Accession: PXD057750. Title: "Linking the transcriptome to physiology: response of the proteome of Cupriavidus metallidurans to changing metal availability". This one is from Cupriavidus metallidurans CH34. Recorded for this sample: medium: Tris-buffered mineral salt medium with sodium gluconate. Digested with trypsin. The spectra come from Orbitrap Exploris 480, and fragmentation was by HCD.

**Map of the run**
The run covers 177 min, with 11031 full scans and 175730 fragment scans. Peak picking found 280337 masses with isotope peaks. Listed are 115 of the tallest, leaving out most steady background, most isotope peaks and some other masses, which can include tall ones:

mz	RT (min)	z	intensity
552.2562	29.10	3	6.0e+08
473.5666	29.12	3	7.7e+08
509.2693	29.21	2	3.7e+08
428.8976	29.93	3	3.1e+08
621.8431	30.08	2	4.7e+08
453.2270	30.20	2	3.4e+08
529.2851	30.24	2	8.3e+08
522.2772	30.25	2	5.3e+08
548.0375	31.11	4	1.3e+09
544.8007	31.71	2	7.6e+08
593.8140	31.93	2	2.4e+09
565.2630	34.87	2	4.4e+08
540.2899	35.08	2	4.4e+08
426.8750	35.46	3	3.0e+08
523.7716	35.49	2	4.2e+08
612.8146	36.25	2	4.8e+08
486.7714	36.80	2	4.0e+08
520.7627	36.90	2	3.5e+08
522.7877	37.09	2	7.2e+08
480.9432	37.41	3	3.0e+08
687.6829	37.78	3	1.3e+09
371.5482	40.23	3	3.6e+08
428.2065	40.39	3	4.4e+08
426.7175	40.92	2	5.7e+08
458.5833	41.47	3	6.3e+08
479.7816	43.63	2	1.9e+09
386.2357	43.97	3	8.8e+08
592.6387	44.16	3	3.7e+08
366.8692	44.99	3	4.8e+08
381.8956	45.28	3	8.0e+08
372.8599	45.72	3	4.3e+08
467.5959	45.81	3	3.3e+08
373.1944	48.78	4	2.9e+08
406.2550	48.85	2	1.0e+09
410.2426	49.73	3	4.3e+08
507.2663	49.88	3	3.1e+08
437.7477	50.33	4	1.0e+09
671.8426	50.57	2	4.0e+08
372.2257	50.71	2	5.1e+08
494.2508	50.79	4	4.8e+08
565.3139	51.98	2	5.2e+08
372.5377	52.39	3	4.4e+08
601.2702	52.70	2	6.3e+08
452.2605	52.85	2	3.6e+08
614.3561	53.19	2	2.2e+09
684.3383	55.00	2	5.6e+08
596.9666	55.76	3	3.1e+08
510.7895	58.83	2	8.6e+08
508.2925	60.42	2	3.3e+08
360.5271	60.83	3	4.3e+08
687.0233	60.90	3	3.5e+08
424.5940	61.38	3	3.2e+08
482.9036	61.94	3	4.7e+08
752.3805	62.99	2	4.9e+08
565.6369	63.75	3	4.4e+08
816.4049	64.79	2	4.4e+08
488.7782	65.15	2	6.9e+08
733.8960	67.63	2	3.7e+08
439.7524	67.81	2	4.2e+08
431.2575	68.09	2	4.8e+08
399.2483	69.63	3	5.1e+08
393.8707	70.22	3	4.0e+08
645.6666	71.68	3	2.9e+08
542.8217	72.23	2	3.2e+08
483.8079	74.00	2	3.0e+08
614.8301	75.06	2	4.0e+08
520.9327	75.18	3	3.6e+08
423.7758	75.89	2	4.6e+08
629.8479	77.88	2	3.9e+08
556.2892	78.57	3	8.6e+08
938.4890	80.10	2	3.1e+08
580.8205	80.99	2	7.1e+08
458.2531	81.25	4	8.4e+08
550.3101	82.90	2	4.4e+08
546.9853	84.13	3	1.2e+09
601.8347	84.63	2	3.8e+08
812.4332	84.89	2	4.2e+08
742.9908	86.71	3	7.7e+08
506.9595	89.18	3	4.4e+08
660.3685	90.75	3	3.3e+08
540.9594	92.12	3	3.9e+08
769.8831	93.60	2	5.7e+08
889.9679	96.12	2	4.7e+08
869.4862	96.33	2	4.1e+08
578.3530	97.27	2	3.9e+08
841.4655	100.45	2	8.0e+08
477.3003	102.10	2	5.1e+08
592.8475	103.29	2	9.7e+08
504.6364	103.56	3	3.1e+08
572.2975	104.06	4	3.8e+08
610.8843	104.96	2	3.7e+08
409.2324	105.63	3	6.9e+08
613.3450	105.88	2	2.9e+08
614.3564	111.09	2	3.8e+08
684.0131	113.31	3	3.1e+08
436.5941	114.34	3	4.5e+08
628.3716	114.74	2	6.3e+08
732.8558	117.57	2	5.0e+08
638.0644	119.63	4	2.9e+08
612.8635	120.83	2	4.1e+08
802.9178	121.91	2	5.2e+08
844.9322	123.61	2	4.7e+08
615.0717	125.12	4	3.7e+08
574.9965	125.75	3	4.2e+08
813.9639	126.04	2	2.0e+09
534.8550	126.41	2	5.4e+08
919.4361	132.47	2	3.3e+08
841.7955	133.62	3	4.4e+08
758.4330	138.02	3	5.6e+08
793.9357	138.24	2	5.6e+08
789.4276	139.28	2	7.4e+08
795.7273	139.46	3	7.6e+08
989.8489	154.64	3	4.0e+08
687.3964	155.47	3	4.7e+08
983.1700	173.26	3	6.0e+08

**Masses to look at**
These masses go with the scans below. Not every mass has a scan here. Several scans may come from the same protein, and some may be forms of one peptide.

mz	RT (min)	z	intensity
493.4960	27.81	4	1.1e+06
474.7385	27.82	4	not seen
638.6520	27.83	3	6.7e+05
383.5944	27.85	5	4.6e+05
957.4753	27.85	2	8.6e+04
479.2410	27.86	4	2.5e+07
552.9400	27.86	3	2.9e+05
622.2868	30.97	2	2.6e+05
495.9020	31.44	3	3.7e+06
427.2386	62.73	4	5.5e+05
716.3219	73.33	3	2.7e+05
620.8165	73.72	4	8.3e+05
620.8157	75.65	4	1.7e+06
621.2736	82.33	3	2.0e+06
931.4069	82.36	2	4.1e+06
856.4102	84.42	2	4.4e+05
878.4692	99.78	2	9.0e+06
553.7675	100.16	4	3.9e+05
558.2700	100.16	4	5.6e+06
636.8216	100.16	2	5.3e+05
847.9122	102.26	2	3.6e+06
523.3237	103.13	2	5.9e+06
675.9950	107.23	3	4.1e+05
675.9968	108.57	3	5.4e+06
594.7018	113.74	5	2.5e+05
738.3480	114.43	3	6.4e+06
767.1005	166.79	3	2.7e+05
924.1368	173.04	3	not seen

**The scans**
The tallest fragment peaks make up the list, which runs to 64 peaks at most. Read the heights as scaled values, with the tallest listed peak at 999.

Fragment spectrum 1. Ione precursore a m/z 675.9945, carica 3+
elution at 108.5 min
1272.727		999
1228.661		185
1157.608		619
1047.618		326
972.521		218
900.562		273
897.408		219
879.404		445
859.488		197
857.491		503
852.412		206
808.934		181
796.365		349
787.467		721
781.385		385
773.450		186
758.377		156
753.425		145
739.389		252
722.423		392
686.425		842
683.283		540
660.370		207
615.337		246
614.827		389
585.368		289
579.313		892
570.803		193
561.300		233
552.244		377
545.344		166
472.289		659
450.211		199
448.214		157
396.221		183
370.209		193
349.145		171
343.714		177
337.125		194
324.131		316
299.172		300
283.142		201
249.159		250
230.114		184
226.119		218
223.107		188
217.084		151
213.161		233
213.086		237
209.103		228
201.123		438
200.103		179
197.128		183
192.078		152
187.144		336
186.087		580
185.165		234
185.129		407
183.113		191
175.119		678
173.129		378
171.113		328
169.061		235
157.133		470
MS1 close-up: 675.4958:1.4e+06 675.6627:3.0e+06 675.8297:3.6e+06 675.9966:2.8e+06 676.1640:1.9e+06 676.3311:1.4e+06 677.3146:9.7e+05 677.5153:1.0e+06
Fragment matches: 175.119 = y1, 448.214 = y4, 561.300 = y5, 781.385 = y7, 852.412 = y8, 201.123 = b2, 183.113 = b2-H2O, 173.129 = a2
Possible sequences:
#1 TVFPGGALVGC[+57.0215]DAGYLN[+0.9840]ASR (confidence 0.85)

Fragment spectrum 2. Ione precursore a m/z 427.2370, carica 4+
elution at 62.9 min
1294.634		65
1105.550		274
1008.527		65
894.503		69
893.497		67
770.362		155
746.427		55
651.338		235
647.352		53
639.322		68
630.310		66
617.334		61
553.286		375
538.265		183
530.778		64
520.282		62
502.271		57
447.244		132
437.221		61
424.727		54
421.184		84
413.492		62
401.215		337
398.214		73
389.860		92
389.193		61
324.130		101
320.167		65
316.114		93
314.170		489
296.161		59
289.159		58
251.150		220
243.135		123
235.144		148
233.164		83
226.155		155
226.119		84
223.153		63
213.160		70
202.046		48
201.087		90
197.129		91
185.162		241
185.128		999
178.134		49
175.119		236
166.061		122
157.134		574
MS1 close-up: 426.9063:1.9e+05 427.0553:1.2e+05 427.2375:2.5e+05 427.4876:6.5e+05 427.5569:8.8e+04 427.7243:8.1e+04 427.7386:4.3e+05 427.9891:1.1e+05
Fragment matches: 175.119 = y1, 437.221 = y3, 538.265 = y4, 651.338 = y5, 893.497 = y7, 447.244 = y7^2+, 1008.527 = y8, 1105.550 = y9, 553.286 = y9^2+, 617.334 = y10^2+, 213.160 = b2, 185.162 = a2, 894.503 = y7 isotope
Possible sequences:
#1 IVYPKPDGK[+57.0215]LTFDR (confidence 0.75)

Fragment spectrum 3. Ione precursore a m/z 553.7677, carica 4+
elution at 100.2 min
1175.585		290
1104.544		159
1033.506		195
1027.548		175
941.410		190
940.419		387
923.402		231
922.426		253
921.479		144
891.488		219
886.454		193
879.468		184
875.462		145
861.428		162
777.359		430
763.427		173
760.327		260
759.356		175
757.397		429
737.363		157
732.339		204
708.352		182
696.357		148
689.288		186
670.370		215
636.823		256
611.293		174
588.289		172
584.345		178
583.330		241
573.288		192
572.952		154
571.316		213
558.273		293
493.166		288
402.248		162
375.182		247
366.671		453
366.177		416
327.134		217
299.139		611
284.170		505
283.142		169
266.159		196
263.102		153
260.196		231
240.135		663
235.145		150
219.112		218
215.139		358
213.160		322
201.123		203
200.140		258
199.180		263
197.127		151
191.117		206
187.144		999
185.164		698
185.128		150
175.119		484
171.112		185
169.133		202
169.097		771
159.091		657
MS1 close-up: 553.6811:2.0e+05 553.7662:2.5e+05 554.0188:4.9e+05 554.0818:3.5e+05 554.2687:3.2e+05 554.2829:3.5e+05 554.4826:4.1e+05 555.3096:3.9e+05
Fragment matches: 284.170 = y2, 583.330 = y4, 670.370 = y5, 757.397 = y6, 886.454 = y7, 1033.506 = y8, 1104.544 = y9, 1175.585 = y10, 588.289 = y10^2+, 636.823 = y11^2+, 777.359 = b7, 940.419 = b8, 266.159 = y2-H2O, 493.166 = b4-NH3, 689.288 = b6-NH3, 759.356 = b7-H2O, 760.327 = b7-NH3, 923.402 = b8-NH3, 240.135 = int PAA, 159.091 = W immonium
Possible sequences:
#1 QHDELT[-18.0106]AYPAAFESSWLHK (confidence 0.75)
#2 QHD[-18.0106]ELTAYPAAFESSWLHK (confidence 0.05)
Positional isomers that this scan does not fully resolve.

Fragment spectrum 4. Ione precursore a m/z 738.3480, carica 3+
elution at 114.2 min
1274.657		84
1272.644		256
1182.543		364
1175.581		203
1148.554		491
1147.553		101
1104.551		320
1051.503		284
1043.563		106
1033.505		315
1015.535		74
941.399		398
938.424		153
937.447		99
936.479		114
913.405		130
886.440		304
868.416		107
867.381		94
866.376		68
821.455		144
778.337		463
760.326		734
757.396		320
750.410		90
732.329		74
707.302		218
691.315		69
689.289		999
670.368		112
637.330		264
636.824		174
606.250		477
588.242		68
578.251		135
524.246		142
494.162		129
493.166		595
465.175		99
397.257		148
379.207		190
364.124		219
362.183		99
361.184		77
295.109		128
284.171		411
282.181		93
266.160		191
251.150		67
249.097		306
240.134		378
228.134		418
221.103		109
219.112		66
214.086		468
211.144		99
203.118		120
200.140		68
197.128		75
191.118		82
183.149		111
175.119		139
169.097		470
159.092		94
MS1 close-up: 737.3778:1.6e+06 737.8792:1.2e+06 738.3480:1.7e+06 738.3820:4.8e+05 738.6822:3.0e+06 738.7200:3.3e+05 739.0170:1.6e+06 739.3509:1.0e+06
Fragment matches: 284.171 = y2, 397.257 = y3, 670.368 = y5, 757.396 = y6, 379.207 = y6^2+, 886.440 = y7, 1033.505 = y8, 1104.551 = y9, 1175.581 = y10, 1272.644 = y11, 636.824 = y11^2+, 1051.503 = y18^2+, 249.097 = b2, 364.124 = b3, 493.166 = b4, 606.250 = b5, 707.302 = b6, 778.337 = b7, 941.399 = b8, 266.160 = y2-H2O, 868.416 = y7-H2O, 588.242 = b5-H2O, 689.289 = b6-H2O, 760.326 = b7-H2O, 221.103 = a2, 465.175 = a4, 913.405 = a8, 169.097 = int PA, 191.118 = int AF-CO, 219.112 = int AF, 240.134 = int PAA, 251.150 = int LH, 159.092 = W immonium, 637.330 = y11^2+ isotope
Possible sequences:
#1 [-17.0265]-QHDELTAYPAAFESSWLHK (confidence 0.99)

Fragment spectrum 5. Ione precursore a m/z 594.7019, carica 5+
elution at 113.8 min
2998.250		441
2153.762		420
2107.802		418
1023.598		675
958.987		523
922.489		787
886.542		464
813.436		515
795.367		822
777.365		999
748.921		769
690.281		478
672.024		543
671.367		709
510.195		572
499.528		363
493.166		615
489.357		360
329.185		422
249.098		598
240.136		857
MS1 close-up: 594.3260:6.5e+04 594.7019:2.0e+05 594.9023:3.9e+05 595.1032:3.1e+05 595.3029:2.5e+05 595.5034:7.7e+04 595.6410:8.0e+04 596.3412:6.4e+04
Fragment matches: 886.542 = y7, 1023.598 = y8, 748.921 = y12^2+, 813.436 = y13^2+, 922.489 = y15^2+, 671.367 = y17^3+, 510.195 = b4, 795.367 = b7, 329.185 = y3-NH3, 249.098 = b2-NH3, 493.166 = b4-NH3, 777.365 = b7-H2O, 240.136 = int PAA
Possible sequences:
#1 QHDELTAYPAAFESSWLHK[+57.0215]ELLQAK (confidence 0.35)

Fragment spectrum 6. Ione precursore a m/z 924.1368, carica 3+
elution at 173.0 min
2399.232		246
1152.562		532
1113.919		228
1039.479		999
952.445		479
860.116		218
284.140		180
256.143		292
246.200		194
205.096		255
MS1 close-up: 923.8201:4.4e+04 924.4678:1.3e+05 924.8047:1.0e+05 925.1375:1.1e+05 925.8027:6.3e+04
Fragment matches: 952.445 = y7, 1039.479 = y8, 1152.562 = y9, 205.096 = int GF, 256.143 = int PW-CO, 284.140 = int PW
Possible sequences:
#1 VAVGFVVGLDYTNPWLSPFEEFQR (confidence 0.60)

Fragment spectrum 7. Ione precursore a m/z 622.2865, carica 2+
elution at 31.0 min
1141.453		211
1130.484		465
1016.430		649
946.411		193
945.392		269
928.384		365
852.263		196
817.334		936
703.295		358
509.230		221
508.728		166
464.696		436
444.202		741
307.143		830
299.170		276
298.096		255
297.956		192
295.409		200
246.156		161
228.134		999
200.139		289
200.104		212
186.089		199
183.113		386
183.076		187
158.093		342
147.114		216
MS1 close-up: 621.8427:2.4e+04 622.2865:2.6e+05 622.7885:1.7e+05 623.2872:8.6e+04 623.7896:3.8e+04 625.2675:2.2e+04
Fragment matches: 147.114 = y1, 307.143 = y2, 444.202 = y3, 703.295 = y5, 817.334 = y6, 945.392 = y7, 1016.430 = y8, 508.728 = y8^2+, 1130.484 = y9, 228.134 = b2, 299.170 = b3, 928.384 = y7-NH3, 464.696 = y7-NH3^2+, 200.139 = a2, 158.093 = int NA-CO, 186.089 = int NA, 200.104 = int AQ, 298.096 = int HC[+57.0215]
Possible sequences:
#1 INAQNC[+57.0215]VHC[+57.0215]K (confidence 0.99)

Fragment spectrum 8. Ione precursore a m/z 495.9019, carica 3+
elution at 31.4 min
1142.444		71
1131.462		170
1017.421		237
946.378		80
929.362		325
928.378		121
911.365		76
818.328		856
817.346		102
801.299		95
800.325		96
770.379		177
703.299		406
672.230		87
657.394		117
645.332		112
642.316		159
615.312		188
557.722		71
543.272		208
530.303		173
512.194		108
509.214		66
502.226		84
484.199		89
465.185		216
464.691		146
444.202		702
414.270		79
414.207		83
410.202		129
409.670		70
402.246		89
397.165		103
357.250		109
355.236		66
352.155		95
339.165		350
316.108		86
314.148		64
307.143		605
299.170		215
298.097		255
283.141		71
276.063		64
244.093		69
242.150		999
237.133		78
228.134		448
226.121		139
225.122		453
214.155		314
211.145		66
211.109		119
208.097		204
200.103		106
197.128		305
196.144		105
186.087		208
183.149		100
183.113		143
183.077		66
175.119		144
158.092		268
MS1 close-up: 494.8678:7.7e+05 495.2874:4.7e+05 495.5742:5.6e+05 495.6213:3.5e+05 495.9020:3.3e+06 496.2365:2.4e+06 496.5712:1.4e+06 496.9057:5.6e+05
Against scan 7, this peptide measures about 242.13 Da heavier. Recurring here: that scan's y2, y3 and y5.
Fragment matches: 307.143 = y2, 444.202 = y3, 543.272 = y4, 703.299 = y5, 352.155 = y5^2+, 818.328 = y6, 409.670 = y6^2+, 946.378 = y7, 1017.421 = y8, 509.214 = y8^2+, 1131.462 = y9, 242.150 = b2, 355.236 = b3, 801.299 = y6-NH3, 929.362 = y7-NH3, 465.185 = y7-NH3^2+, 557.722 = y9-NH3^2+, 225.122 = b2-NH3, 214.155 = a2, 158.092 = int NA-CO, 186.087 = int NA, 200.103 = int AQ, 228.134 = int IN, 237.133 = int VH, 244.093 = int QN[+0.9840], 276.063 = int N[+0.9840]C[+57.0215], 298.097 = int HC[+57.0215], 299.170 = int INA, 314.148 = int NAQ, 397.165 = int C[+57.0215]VH, 512.194 = int N[+0.9840]C[+57.0215]VH
Possible sequences:
#1 LQINAQN[+0.9840]C[+57.0215]VHC[+57.0215]K (confidence 0.99)

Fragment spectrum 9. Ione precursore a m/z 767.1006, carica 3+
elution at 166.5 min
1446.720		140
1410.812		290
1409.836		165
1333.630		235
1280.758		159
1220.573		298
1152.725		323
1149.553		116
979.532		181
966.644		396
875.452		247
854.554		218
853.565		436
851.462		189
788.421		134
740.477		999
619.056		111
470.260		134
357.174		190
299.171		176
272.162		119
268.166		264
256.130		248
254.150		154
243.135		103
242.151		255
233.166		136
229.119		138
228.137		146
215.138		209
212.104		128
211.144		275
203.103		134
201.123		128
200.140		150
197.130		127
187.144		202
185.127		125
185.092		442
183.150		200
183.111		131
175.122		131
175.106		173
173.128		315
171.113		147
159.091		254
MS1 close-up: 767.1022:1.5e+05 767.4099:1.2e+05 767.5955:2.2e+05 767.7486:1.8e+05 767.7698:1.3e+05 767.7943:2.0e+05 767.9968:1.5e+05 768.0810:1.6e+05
Fragment matches: 175.122 = y1, 740.477 = y6, 853.565 = y7, 966.644 = y8, 1152.725 = y9, 1280.758 = y10, 1409.836 = y11, 203.103 = b2, 1333.630 = b12, 1446.720 = b13, 185.092 = b2-H2O, 256.130 = b3-H2O, 357.174 = b4-H2O, 470.260 = b5-H2O, 175.106 = a2, 171.113 = int GI, 183.150 = int LP-CO, 187.144 = int TL-CO, 197.130 = int TL-H2O, 211.144 = int LP, 215.138 = int TL, 243.135 = int IE, 254.150 = int TGI-H2O, 272.162 = int TGI, 159.091 = W immonium
Possible sequences:
#1 TTATLMTGIEQWLLPK[+57.0215]LGIR (confidence 0.35)

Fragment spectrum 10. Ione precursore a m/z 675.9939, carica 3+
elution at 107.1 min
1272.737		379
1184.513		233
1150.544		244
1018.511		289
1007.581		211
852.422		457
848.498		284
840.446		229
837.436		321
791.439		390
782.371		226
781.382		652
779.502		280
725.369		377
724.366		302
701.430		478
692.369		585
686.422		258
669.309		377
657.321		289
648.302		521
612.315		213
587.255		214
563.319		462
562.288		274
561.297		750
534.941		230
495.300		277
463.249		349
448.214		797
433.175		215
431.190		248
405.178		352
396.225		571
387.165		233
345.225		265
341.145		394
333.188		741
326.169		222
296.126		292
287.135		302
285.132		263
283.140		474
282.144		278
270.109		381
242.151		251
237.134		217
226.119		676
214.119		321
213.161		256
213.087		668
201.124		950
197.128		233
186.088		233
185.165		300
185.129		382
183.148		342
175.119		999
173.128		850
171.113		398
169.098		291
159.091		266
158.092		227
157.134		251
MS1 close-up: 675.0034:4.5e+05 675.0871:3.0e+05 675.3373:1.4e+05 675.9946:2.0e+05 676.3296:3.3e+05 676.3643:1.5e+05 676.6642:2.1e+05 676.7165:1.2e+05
The same precursor as scan 1. The peaks in common include scan 1's b2, y1, y4, y5, y7 and y8.
Fragment matches: 175.119 = y1, 333.188 = y3, 448.214 = y4, 561.297 = y5, 724.366 = y6, 781.382 = y7, 852.422 = y8, 1184.513 = y11, 201.124 = b2, 158.092 = y1-NH3, 431.190 = y4-NH3, 782.371 = y16-H2O^2+, 612.315 = b7-H2O, 173.128 = a2, 186.088 = int GGA, 242.151 = int GAL, 283.140 = int PGGA, 396.225 = int PGGAL
Possible sequences:
#1 TVFPGGALVGC[+57.0215]DAGYLN[+0.9840]ASR (confidence 0.90)

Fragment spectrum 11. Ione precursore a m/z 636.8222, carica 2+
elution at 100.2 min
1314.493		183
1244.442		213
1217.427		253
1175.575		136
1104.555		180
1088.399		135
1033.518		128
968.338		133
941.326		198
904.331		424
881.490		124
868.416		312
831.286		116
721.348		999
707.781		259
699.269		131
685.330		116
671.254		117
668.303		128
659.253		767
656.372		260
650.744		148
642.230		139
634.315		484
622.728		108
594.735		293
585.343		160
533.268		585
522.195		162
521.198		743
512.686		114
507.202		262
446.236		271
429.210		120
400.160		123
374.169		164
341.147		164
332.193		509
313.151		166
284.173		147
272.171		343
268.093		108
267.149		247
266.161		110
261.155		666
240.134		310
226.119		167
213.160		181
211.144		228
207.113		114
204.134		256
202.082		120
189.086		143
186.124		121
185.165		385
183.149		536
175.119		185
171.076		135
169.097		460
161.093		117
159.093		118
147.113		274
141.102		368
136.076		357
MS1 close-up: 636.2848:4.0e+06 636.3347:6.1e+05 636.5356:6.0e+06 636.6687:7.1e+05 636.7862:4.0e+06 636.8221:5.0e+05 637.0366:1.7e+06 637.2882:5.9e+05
Compared with scan 4, this peptide measures about 940.39 Da lighter. Recurring here: that scan's y2, y8, y9 and y10.
Fragment matches: 147.113 = y1, 284.173 = y2, 1033.518 = y8, 1104.555 = y9, 1175.575 = y10, 169.097 = b2, 240.134 = b3, 266.161 = y2-H2O, 267.149 = y2-NH3, 868.416 = y7-H2O, 141.102 = a2, 159.093 = W immonium
Possible sequences:
#1 PAAFESSWLHK (confidence 0.99)

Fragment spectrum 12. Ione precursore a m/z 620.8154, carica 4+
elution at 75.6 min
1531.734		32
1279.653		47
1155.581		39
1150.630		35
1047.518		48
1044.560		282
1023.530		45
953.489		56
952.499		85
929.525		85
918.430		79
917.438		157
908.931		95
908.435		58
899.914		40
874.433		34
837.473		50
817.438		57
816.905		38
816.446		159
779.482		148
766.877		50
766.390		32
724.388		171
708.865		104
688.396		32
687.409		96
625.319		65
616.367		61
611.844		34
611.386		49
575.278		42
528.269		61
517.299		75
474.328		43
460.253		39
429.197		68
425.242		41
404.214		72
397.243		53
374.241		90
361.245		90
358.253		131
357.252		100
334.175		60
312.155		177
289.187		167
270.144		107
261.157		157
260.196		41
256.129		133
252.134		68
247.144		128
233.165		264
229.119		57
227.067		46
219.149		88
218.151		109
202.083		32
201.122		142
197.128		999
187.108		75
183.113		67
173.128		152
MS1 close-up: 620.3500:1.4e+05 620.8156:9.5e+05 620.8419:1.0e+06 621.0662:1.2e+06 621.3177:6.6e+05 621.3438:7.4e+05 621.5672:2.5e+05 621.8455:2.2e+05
Fragment matches: 260.196 = y2, 361.245 = y3, 474.328 = y4, 611.386 = y5, 779.482 = y7, 1150.630 = y10, 1279.653 = y11, 708.865 = y12^2+, 1531.734 = y13, 766.390 = y13^2+, 816.905 = y14^2+, 917.438 = y16^2+, 1047.518 = y18^2+, 201.122 = b2, 899.914 = b16^2+, 908.435 = y16-H2O^2+, 908.931 = y16-NH3^2+, 183.113 = b2-H2O, 270.144 = b3-H2O, 173.128 = a2, 334.175 = int SVF
Possible sequences:
#1 LSSVFISNTN[+0.9840]HEENQPAHLTLK (confidence 0.90)
#2 LSSVFISN[+0.9840]TNHEENQPAHLTLK (confidence 0.05)
Positional isomers that this scan does not fully resolve.

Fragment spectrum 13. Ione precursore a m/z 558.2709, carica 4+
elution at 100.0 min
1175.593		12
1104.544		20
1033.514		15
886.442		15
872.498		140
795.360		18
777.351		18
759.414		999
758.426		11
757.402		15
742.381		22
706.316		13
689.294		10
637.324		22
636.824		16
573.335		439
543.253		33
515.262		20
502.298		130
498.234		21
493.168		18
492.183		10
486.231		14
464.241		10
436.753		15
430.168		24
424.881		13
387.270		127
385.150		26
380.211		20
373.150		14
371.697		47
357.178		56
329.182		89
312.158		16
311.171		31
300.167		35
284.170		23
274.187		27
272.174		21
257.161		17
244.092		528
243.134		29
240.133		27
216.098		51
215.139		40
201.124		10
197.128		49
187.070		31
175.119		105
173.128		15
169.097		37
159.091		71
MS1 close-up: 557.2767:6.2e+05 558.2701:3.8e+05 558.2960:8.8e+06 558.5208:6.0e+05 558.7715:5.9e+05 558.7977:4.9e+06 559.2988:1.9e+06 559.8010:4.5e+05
Against scan 4, this peptide measures about 17.03 Da heavier. Recurring here: that scan's y2, y6, y7, y8, y9, y10 and y11^2+. Shifted by that mass: that scan's b7 to 795.360.
Fragment matches: 284.170 = y2, 757.402 = y6, 886.442 = y7, 1033.514 = y8, 1104.544 = y9, 1175.593 = y10, 636.824 = y11^2+, 424.881 = y11^3+, 795.360 = b7, 492.183 = b4-H2O, 493.168 = b4-NH3, 706.316 = b6-H2O, 777.351 = b7-H2O, 159.091 = W immonium, 637.324 = y11^2+ isotope
Possible sequences:
#1 QHDELTAYPAAFESSWLHK (confidence 0.90)
Probably co-isolated: GGEIWADLVR [z=2] - 175.119 = y1, 244.092 = b3, 274.187 = y2, 357.178 = b4, 387.270 = y3, 502.298 = y4, 543.253 = b5, 573.335 = y5, 759.414 = y6, 872.498 = y7

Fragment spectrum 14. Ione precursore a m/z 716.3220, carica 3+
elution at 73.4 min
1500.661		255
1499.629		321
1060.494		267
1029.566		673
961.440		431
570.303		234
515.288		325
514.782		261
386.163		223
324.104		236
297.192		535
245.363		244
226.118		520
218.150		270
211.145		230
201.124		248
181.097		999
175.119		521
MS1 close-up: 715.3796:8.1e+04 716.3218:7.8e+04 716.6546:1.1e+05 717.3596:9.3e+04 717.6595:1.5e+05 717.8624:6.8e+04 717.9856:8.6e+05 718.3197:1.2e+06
Fragment matches: 175.119 = y1, 961.440 = y8, 1060.494 = y9, 324.104 = b2, 226.118 = int PAG
Possible sequences:
#1 YC[+57.0215]PAGVYEFVQNDDGKER (confidence 0.60)

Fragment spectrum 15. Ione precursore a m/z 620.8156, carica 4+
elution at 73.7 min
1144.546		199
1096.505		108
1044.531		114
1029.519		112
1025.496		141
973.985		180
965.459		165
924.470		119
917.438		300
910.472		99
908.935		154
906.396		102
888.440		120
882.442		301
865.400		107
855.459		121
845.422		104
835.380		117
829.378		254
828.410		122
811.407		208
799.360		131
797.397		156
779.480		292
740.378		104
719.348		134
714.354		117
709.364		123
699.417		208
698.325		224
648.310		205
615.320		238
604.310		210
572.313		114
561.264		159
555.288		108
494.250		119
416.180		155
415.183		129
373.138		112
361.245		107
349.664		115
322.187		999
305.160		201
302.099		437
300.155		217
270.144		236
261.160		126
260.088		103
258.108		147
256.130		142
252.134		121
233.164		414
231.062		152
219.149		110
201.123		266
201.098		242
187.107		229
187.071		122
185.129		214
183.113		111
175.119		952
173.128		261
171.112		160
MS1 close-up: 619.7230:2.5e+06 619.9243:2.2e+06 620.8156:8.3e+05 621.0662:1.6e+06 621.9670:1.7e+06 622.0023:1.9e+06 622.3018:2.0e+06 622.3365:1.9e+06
Fragment matches: 361.245 = y3, 779.480 = y7, 709.364 = y12^2+, 917.438 = y16^2+, 973.985 = y17^2+, 201.123 = b2, 908.935 = y16-NH3^2+, 183.113 = b2-H2O, 270.144 = b3-H2O, 173.128 = a2
Possible sequences:
#1 LSSVFISNTNHEEN[+0.9840]QPAHLTLK (confidence 0.40)
#2 LSSVFISN[+0.9840]TNHEENQPAHLTLK (confidence 0.15)
#3 LSSVFISNTN[+0.9840]HEENQPAHLTLK (confidence 0.15)
#4 LSSVFISNTNHEENQ[+0.9840]PAHLTLK (confidence 0.10)
Positional isomers that this scan does not fully resolve.

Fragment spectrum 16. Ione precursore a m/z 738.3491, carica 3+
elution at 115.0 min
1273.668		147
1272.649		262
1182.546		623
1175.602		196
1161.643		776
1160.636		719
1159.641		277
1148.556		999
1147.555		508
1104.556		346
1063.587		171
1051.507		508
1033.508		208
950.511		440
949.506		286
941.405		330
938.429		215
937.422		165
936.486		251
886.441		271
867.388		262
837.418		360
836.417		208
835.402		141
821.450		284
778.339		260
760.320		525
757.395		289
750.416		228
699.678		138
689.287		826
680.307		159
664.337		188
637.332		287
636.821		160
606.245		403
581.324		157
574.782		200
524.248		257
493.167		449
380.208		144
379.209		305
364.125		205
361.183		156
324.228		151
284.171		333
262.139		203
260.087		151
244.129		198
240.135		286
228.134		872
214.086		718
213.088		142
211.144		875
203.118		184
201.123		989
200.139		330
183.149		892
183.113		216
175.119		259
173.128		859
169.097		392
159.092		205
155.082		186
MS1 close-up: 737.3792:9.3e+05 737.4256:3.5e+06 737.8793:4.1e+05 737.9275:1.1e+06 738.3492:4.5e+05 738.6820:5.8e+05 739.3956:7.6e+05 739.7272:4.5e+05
Same precursor as scan 4. The peaks in common include scan 4's y6^2+, y7, y8, y9, y10, y11, y11^2+ and y18^2+.
Fragment matches: 284.171 = y2, 757.395 = y6, 379.209 = y6^2+, 886.441 = y7, 1033.508 = y8, 1104.556 = y9, 1175.602 = y10, 1272.649 = y11, 636.821 = y11^2+, 1051.507 = y18^2+, 364.125 = b3, 493.167 = b4, 606.245 = b5, 778.339 = b7, 941.405 = b8, 689.287 = b6-H2O, 760.320 = b7-H2O, 240.135 = int PAA, 159.092 = W immonium
Possible sequences:
#1 [-17.0265]-QHDELTAYPAAFESSWLHK (confidence 0.99)

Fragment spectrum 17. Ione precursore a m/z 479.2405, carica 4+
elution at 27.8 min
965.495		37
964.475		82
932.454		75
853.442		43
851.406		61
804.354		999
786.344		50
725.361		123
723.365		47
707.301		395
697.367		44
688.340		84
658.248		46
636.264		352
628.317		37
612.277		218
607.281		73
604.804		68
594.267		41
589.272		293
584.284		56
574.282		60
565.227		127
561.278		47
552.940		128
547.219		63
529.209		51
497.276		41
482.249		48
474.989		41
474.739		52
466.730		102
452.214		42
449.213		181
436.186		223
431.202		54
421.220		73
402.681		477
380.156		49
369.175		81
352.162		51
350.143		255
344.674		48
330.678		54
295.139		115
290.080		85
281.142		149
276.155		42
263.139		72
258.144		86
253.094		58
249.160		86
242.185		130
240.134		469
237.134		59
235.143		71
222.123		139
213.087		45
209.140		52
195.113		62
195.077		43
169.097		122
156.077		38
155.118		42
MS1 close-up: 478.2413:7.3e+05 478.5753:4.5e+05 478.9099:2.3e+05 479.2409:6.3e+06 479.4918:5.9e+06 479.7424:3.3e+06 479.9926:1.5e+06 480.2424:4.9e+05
Fragment matches: 276.155 = y2, 436.186 = y3, 565.227 = y4, 636.264 = y5, 707.301 = y6, 804.354 = y7, 402.681 = y7^2+, 932.454 = y8, 466.730 = y8^2+, 604.804 = y10^2+, 482.249 = y12^3+, 552.940 = y14^3+, 258.144 = b2, 607.281 = b5, 547.219 = y4-H2O, 786.344 = y7-H2O, 240.134 = b2-H2O, 169.097 = b3-H2O^2+, 452.214 = b4-H2O, 589.272 = b5-H2O, 295.139 = b5-H2O^2+, 688.340 = b6-H2O, 344.674 = b6-H2O^2+, 851.406 = b7-H2O, 474.739 = parent-H2O^4+, 474.989 = parent-NH3^4+, 209.140 = int HV-CO, 213.087 = int PD, 235.143 = int VY-CO, 237.134 = int HV, 242.185 = int LK, 253.094 = int DH, 263.139 = int VY, 290.080 = int EC[+57.0215], 350.143 = int PDH, 352.162 = int DHV, 369.175 = int PAAE, 449.213 = int PDHV, 529.209 = int PAAEC[+57.0215], 612.277 = int PDHVY, 658.248 = int PAAEC[+57.0215]E, 725.361 = int PDHVYL
Possible sequences:
#1 EKPDHVYLKPAAEC[+57.0215]EK (confidence 0.99)

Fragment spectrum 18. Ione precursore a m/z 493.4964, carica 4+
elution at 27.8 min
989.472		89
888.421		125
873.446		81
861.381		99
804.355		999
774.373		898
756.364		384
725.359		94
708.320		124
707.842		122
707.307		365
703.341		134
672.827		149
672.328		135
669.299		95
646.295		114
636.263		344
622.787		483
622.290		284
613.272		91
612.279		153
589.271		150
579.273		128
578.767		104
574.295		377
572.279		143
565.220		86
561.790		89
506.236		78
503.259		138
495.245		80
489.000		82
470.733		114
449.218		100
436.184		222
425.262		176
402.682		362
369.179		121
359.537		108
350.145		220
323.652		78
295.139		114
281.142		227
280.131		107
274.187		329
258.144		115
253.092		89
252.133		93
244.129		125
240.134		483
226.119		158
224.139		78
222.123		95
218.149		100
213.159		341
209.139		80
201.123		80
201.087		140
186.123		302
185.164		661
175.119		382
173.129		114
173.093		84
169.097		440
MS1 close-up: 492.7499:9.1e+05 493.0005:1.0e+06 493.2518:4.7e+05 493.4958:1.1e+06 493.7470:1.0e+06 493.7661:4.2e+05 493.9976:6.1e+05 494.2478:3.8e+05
Fragment matches: 436.184 = y3, 565.220 = y4, 636.263 = y5, 707.307 = y6, 804.355 = y7, 402.682 = y7^2+, 989.472 = y8, 495.245 = y8^2+, 258.144 = b2, 240.134 = b2-H2O, 169.097 = b3-H2O^2+, 589.271 = b5-H2O, 295.139 = b5-H2O^2+, 489.000 = parent-H2O^4+, 350.145 = int PDH, 369.179 = int PAAE, 449.218 = int PDHV, 612.279 = int PDHVY, 725.359 = int PDHVYL
Possible sequences:
#1 EKPDHVYLK[+57.0215]PAAEC[+57.0215]EK (confidence 0.35)

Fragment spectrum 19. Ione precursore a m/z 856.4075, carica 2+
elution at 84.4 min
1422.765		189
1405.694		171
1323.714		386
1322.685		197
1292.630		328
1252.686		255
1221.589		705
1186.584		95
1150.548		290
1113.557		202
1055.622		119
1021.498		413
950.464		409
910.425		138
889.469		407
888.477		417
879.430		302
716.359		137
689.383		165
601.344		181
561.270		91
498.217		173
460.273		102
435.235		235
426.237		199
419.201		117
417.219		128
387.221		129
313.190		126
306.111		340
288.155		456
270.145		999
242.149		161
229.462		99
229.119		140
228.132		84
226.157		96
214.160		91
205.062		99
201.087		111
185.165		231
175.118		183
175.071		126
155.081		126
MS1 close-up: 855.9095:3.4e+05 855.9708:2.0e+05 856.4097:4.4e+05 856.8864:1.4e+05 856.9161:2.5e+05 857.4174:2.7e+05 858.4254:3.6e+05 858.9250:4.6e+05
Fragment matches: 175.118 = y1, 417.219 = y4, 601.344 = y6, 716.359 = y7, 879.430 = y8, 950.464 = y9, 1021.498 = y10, 1150.548 = y11, 1221.589 = y12, 1292.630 = y13, 1405.694 = y14, 306.111 = b3, 419.201 = b4, 561.270 = b6, 426.237 = b5-CH4SO
Possible sequences:
#1 TGM[+15.9949]LAAEAAYDALQGGR with an M+1 precursor (confidence 0.99)

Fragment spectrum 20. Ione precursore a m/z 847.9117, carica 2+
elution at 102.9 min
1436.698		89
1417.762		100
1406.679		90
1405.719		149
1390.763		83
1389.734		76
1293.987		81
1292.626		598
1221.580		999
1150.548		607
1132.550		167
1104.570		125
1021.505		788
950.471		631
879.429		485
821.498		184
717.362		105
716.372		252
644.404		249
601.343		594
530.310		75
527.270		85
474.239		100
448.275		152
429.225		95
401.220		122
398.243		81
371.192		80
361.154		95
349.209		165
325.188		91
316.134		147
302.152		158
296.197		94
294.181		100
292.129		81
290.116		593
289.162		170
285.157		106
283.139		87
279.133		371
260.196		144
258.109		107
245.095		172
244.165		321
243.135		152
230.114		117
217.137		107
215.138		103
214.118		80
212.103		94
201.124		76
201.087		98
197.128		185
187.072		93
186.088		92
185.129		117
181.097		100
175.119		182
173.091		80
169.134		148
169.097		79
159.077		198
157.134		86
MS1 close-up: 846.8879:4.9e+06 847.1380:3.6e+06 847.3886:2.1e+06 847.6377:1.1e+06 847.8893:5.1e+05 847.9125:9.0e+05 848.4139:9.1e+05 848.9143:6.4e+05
Fragment matches: 175.119 = y1, 289.162 = y3, 530.310 = y5, 601.343 = y6, 716.372 = y7, 879.429 = y8, 950.471 = y9, 1021.505 = y10, 1150.548 = y11, 1221.580 = y12, 1292.626 = y13, 1405.719 = y14, 159.077 = b2, 290.116 = b3, 474.239 = b5, 1406.679 = b14, 1132.550 = y11-H2O, 527.270 = b6-H2O, 157.134 = int LA-CO, 173.091 = int AE-CO, 185.129 = int LA, 186.088 = int QG, 187.072 = int DA, 201.087 = int AE, 302.152 = int GML
Possible sequences:
#1 TGMLAAEAAYDALQGGR (confidence 0.99)

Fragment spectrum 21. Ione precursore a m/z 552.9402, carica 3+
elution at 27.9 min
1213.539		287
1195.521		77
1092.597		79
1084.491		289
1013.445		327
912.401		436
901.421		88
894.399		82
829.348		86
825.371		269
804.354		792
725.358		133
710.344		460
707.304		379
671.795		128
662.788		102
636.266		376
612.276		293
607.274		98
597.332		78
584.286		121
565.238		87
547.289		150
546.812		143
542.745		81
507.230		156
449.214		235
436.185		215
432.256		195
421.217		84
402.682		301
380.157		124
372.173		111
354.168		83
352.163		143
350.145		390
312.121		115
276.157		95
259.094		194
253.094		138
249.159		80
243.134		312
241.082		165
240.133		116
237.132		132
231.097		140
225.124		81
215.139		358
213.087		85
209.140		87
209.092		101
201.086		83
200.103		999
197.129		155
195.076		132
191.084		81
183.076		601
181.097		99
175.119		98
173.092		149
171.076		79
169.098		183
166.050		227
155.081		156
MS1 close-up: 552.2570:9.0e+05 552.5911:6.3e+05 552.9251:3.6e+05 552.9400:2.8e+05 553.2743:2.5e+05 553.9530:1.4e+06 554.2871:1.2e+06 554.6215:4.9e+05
Relative to scan 17, the neutral mass is about 257.13 Da lighter. Recurring here: scan 17's y2, y3, y4, y5, y6, y7 and y7^2+. Shifted by that mass: that scan's b5 to 350.145 (b3 here).
Fragment matches: 276.157 = y2, 436.185 = y3, 565.238 = y4, 636.266 = y5, 707.304 = y6, 804.354 = y7, 402.682 = y7^2+, 213.087 = b2, 350.145 = b3, 449.214 = b4, 612.276 = b5, 725.358 = b6, 1092.597 = b10, 195.076 = b2-H2O, 421.217 = a4, 584.286 = a5, 240.133 = int PAA, 352.163 = int DHV
Possible sequences:
#1 PDHVYLKPAAEC[+57.0215]EK (confidence 0.99)

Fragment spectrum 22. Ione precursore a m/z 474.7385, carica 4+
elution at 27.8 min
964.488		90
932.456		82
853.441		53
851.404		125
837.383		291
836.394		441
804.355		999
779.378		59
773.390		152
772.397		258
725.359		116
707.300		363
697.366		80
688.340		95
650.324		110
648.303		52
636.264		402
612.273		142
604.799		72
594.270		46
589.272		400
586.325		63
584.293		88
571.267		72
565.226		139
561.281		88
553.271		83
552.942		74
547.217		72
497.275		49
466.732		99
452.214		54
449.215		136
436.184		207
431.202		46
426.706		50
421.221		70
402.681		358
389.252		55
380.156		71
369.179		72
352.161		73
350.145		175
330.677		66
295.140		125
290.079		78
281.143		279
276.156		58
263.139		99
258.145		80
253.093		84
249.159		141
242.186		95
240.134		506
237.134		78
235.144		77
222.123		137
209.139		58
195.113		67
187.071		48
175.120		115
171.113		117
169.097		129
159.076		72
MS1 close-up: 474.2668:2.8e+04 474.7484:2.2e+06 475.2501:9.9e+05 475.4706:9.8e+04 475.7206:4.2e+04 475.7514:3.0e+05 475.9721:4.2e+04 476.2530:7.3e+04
Compared with scan 17, the neutral mass is about 18.01 Da lighter. Recurring here: scan 17's y5, y6, y7, y7^2+, y8, y8^2+, y10^2+ and y14^3+. Shifted by that mass: scan 17's b2 to 240.134, b5 to 589.272.
Fragment matches: 276.156 = y2, 436.184 = y3, 565.226 = y4, 636.264 = y5, 707.300 = y6, 804.355 = y7, 402.681 = y7^2+, 932.456 = y8, 466.732 = y8^2+, 604.799 = y10^2+, 552.942 = y14^3+, 240.134 = b2, 169.097 = b3^2+, 452.214 = b4, 589.272 = b5, 295.140 = b5^2+, 688.340 = b6, 851.404 = b7, 964.488 = b8, 258.145 = y2-H2O, 547.217 = y4-H2O, 222.123 = b2-H2O, 571.267 = b5-H2O, 561.281 = a5, 209.139 = int HV-CO, 235.144 = int VY-CO, 237.134 = int HV, 242.186 = int LK, 253.093 = int DH, 263.139 = int VY, 290.079 = int EC[+57.0215], 350.145 = int PDH, 352.161 = int DHV, 369.179 = int PAAE, 449.215 = int PDHV, 612.273 = int PDHVY, 725.359 = int PDHVYL, 553.271 = y14^3+ isotope
Possible sequences:
#1 [-18.0106]-EKPDHVYLKPAAEC[+57.0215]EK (confidence 0.70)

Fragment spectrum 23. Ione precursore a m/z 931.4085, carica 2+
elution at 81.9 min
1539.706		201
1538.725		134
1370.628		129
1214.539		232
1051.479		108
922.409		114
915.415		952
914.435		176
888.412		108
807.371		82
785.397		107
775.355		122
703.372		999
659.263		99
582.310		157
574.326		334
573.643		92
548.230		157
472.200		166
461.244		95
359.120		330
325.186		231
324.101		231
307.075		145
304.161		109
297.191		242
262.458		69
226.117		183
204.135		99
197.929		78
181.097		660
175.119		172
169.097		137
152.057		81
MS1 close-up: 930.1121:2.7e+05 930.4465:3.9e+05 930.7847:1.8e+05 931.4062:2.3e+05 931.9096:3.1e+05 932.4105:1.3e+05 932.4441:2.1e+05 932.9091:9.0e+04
Fragment matches: 204.135 = y2, 548.230 = y5, 775.355 = y7, 922.409 = y8, 1051.479 = y9, 1214.539 = y10, 1370.628 = y12, 1538.725 = y14, 324.101 = b2, 659.263 = y6-NH3
Possible sequences:
#1 YC[+57.0215]PAGVYEFVQNDDGK (confidence 0.99)

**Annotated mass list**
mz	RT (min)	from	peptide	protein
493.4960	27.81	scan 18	EKPDHVYLK[+57.0215]PAAEC[+57.0215]EK (only a guess)	etfD, if the peptide is right
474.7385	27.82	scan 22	[-18.0106]-EKPDHVYLKPAAEC[+57.0215]EK (uncertain)	etfD, if the peptide is right
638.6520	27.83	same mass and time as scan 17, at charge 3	EKPDHVYLKPAAEC[+57.0215]EK	etfD
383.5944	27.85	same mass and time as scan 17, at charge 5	EKPDHVYLKPAAEC[+57.0215]EK	etfD
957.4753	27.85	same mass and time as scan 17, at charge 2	EKPDHVYLKPAAEC[+57.0215]EK	etfD
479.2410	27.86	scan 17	EKPDHVYLKPAAEC[+57.0215]EK	etfD
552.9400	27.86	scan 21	PDHVYLKPAAEC[+57.0215]EK	etfD
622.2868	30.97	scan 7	INAQNC[+57.0215]VHC[+57.0215]K	etfD
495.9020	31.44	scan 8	LQINAQN[+0.9840]C[+57.0215]VHC[+57.0215]K	etfD
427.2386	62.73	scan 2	IVYPKPDGK[+57.0215]LTFDR (uncertain)	etfD, if the peptide is right
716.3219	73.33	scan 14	YC[+57.0215]PAGVYEFVQNDDGKER (uncertain)	etfD, if the peptide is right
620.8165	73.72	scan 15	LSSVFISNTNHEEN[+0.9840]QPAHLTLK (only a guess)	etfD, if the peptide is right
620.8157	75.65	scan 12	LSSVFISNTN[+0.9840]HEENQPAHLTLK (site uncertain)	etfD
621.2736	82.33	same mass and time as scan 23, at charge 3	YC[+57.0215]PAGVYEFVQNDDGK	etfD
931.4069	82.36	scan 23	YC[+57.0215]PAGVYEFVQNDDGK	etfD
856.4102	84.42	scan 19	TGM[+15.9949]LAAEAAYDALQGGR with an M+1 precursor	etfD
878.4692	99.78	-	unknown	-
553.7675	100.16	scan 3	QHDELT[-18.0106]AYPAAFESSWLHK (site uncertain)	etfD
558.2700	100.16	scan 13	QHDELTAYPAAFESSWLHK	etfD
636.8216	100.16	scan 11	PAAFESSWLHK	etfD
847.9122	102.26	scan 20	TGMLAAEAAYDALQGGR	etfD
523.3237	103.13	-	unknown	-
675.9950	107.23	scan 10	TVFPGGALVGC[+57.0215]DAGYLN[+0.9840]ASR	etfD
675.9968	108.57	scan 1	TVFPGGALVGC[+57.0215]DAGYLN[+0.9840]ASR	etfD
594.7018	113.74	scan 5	QHDELTAYPAAFESSWLHK[+57.0215]ELLQAK (only a guess)	etfD, if the peptide is right
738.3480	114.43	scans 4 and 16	[-17.0265]-QHDELTAYPAAFESSWLHK	etfD
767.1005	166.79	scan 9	TTATLMTGIEQWLLPK[+57.0215]LGIR (only a guess)	etfD, if the peptide is right
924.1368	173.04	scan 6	VAVGFVVGLDYTNPWLSPFEEFQR (uncertain)	etfD, if the peptide is right

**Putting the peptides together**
- Scans 1, 3, 4, 7, 8, 10, 11, 12, 13, 16, 17, 19, 20, 21 and 23: 10 peptides of Electron transfer flavoprotein-ubiquinone oxidoreductase (etfD, Q1LP94). These scans cover residues 325-344, 354-389, 434-449, 464-485, 505-520 and 523-534 of its 561 residues. Scans 2, 5, 6, 9, 14, 15, 18 and 22 may belong here too.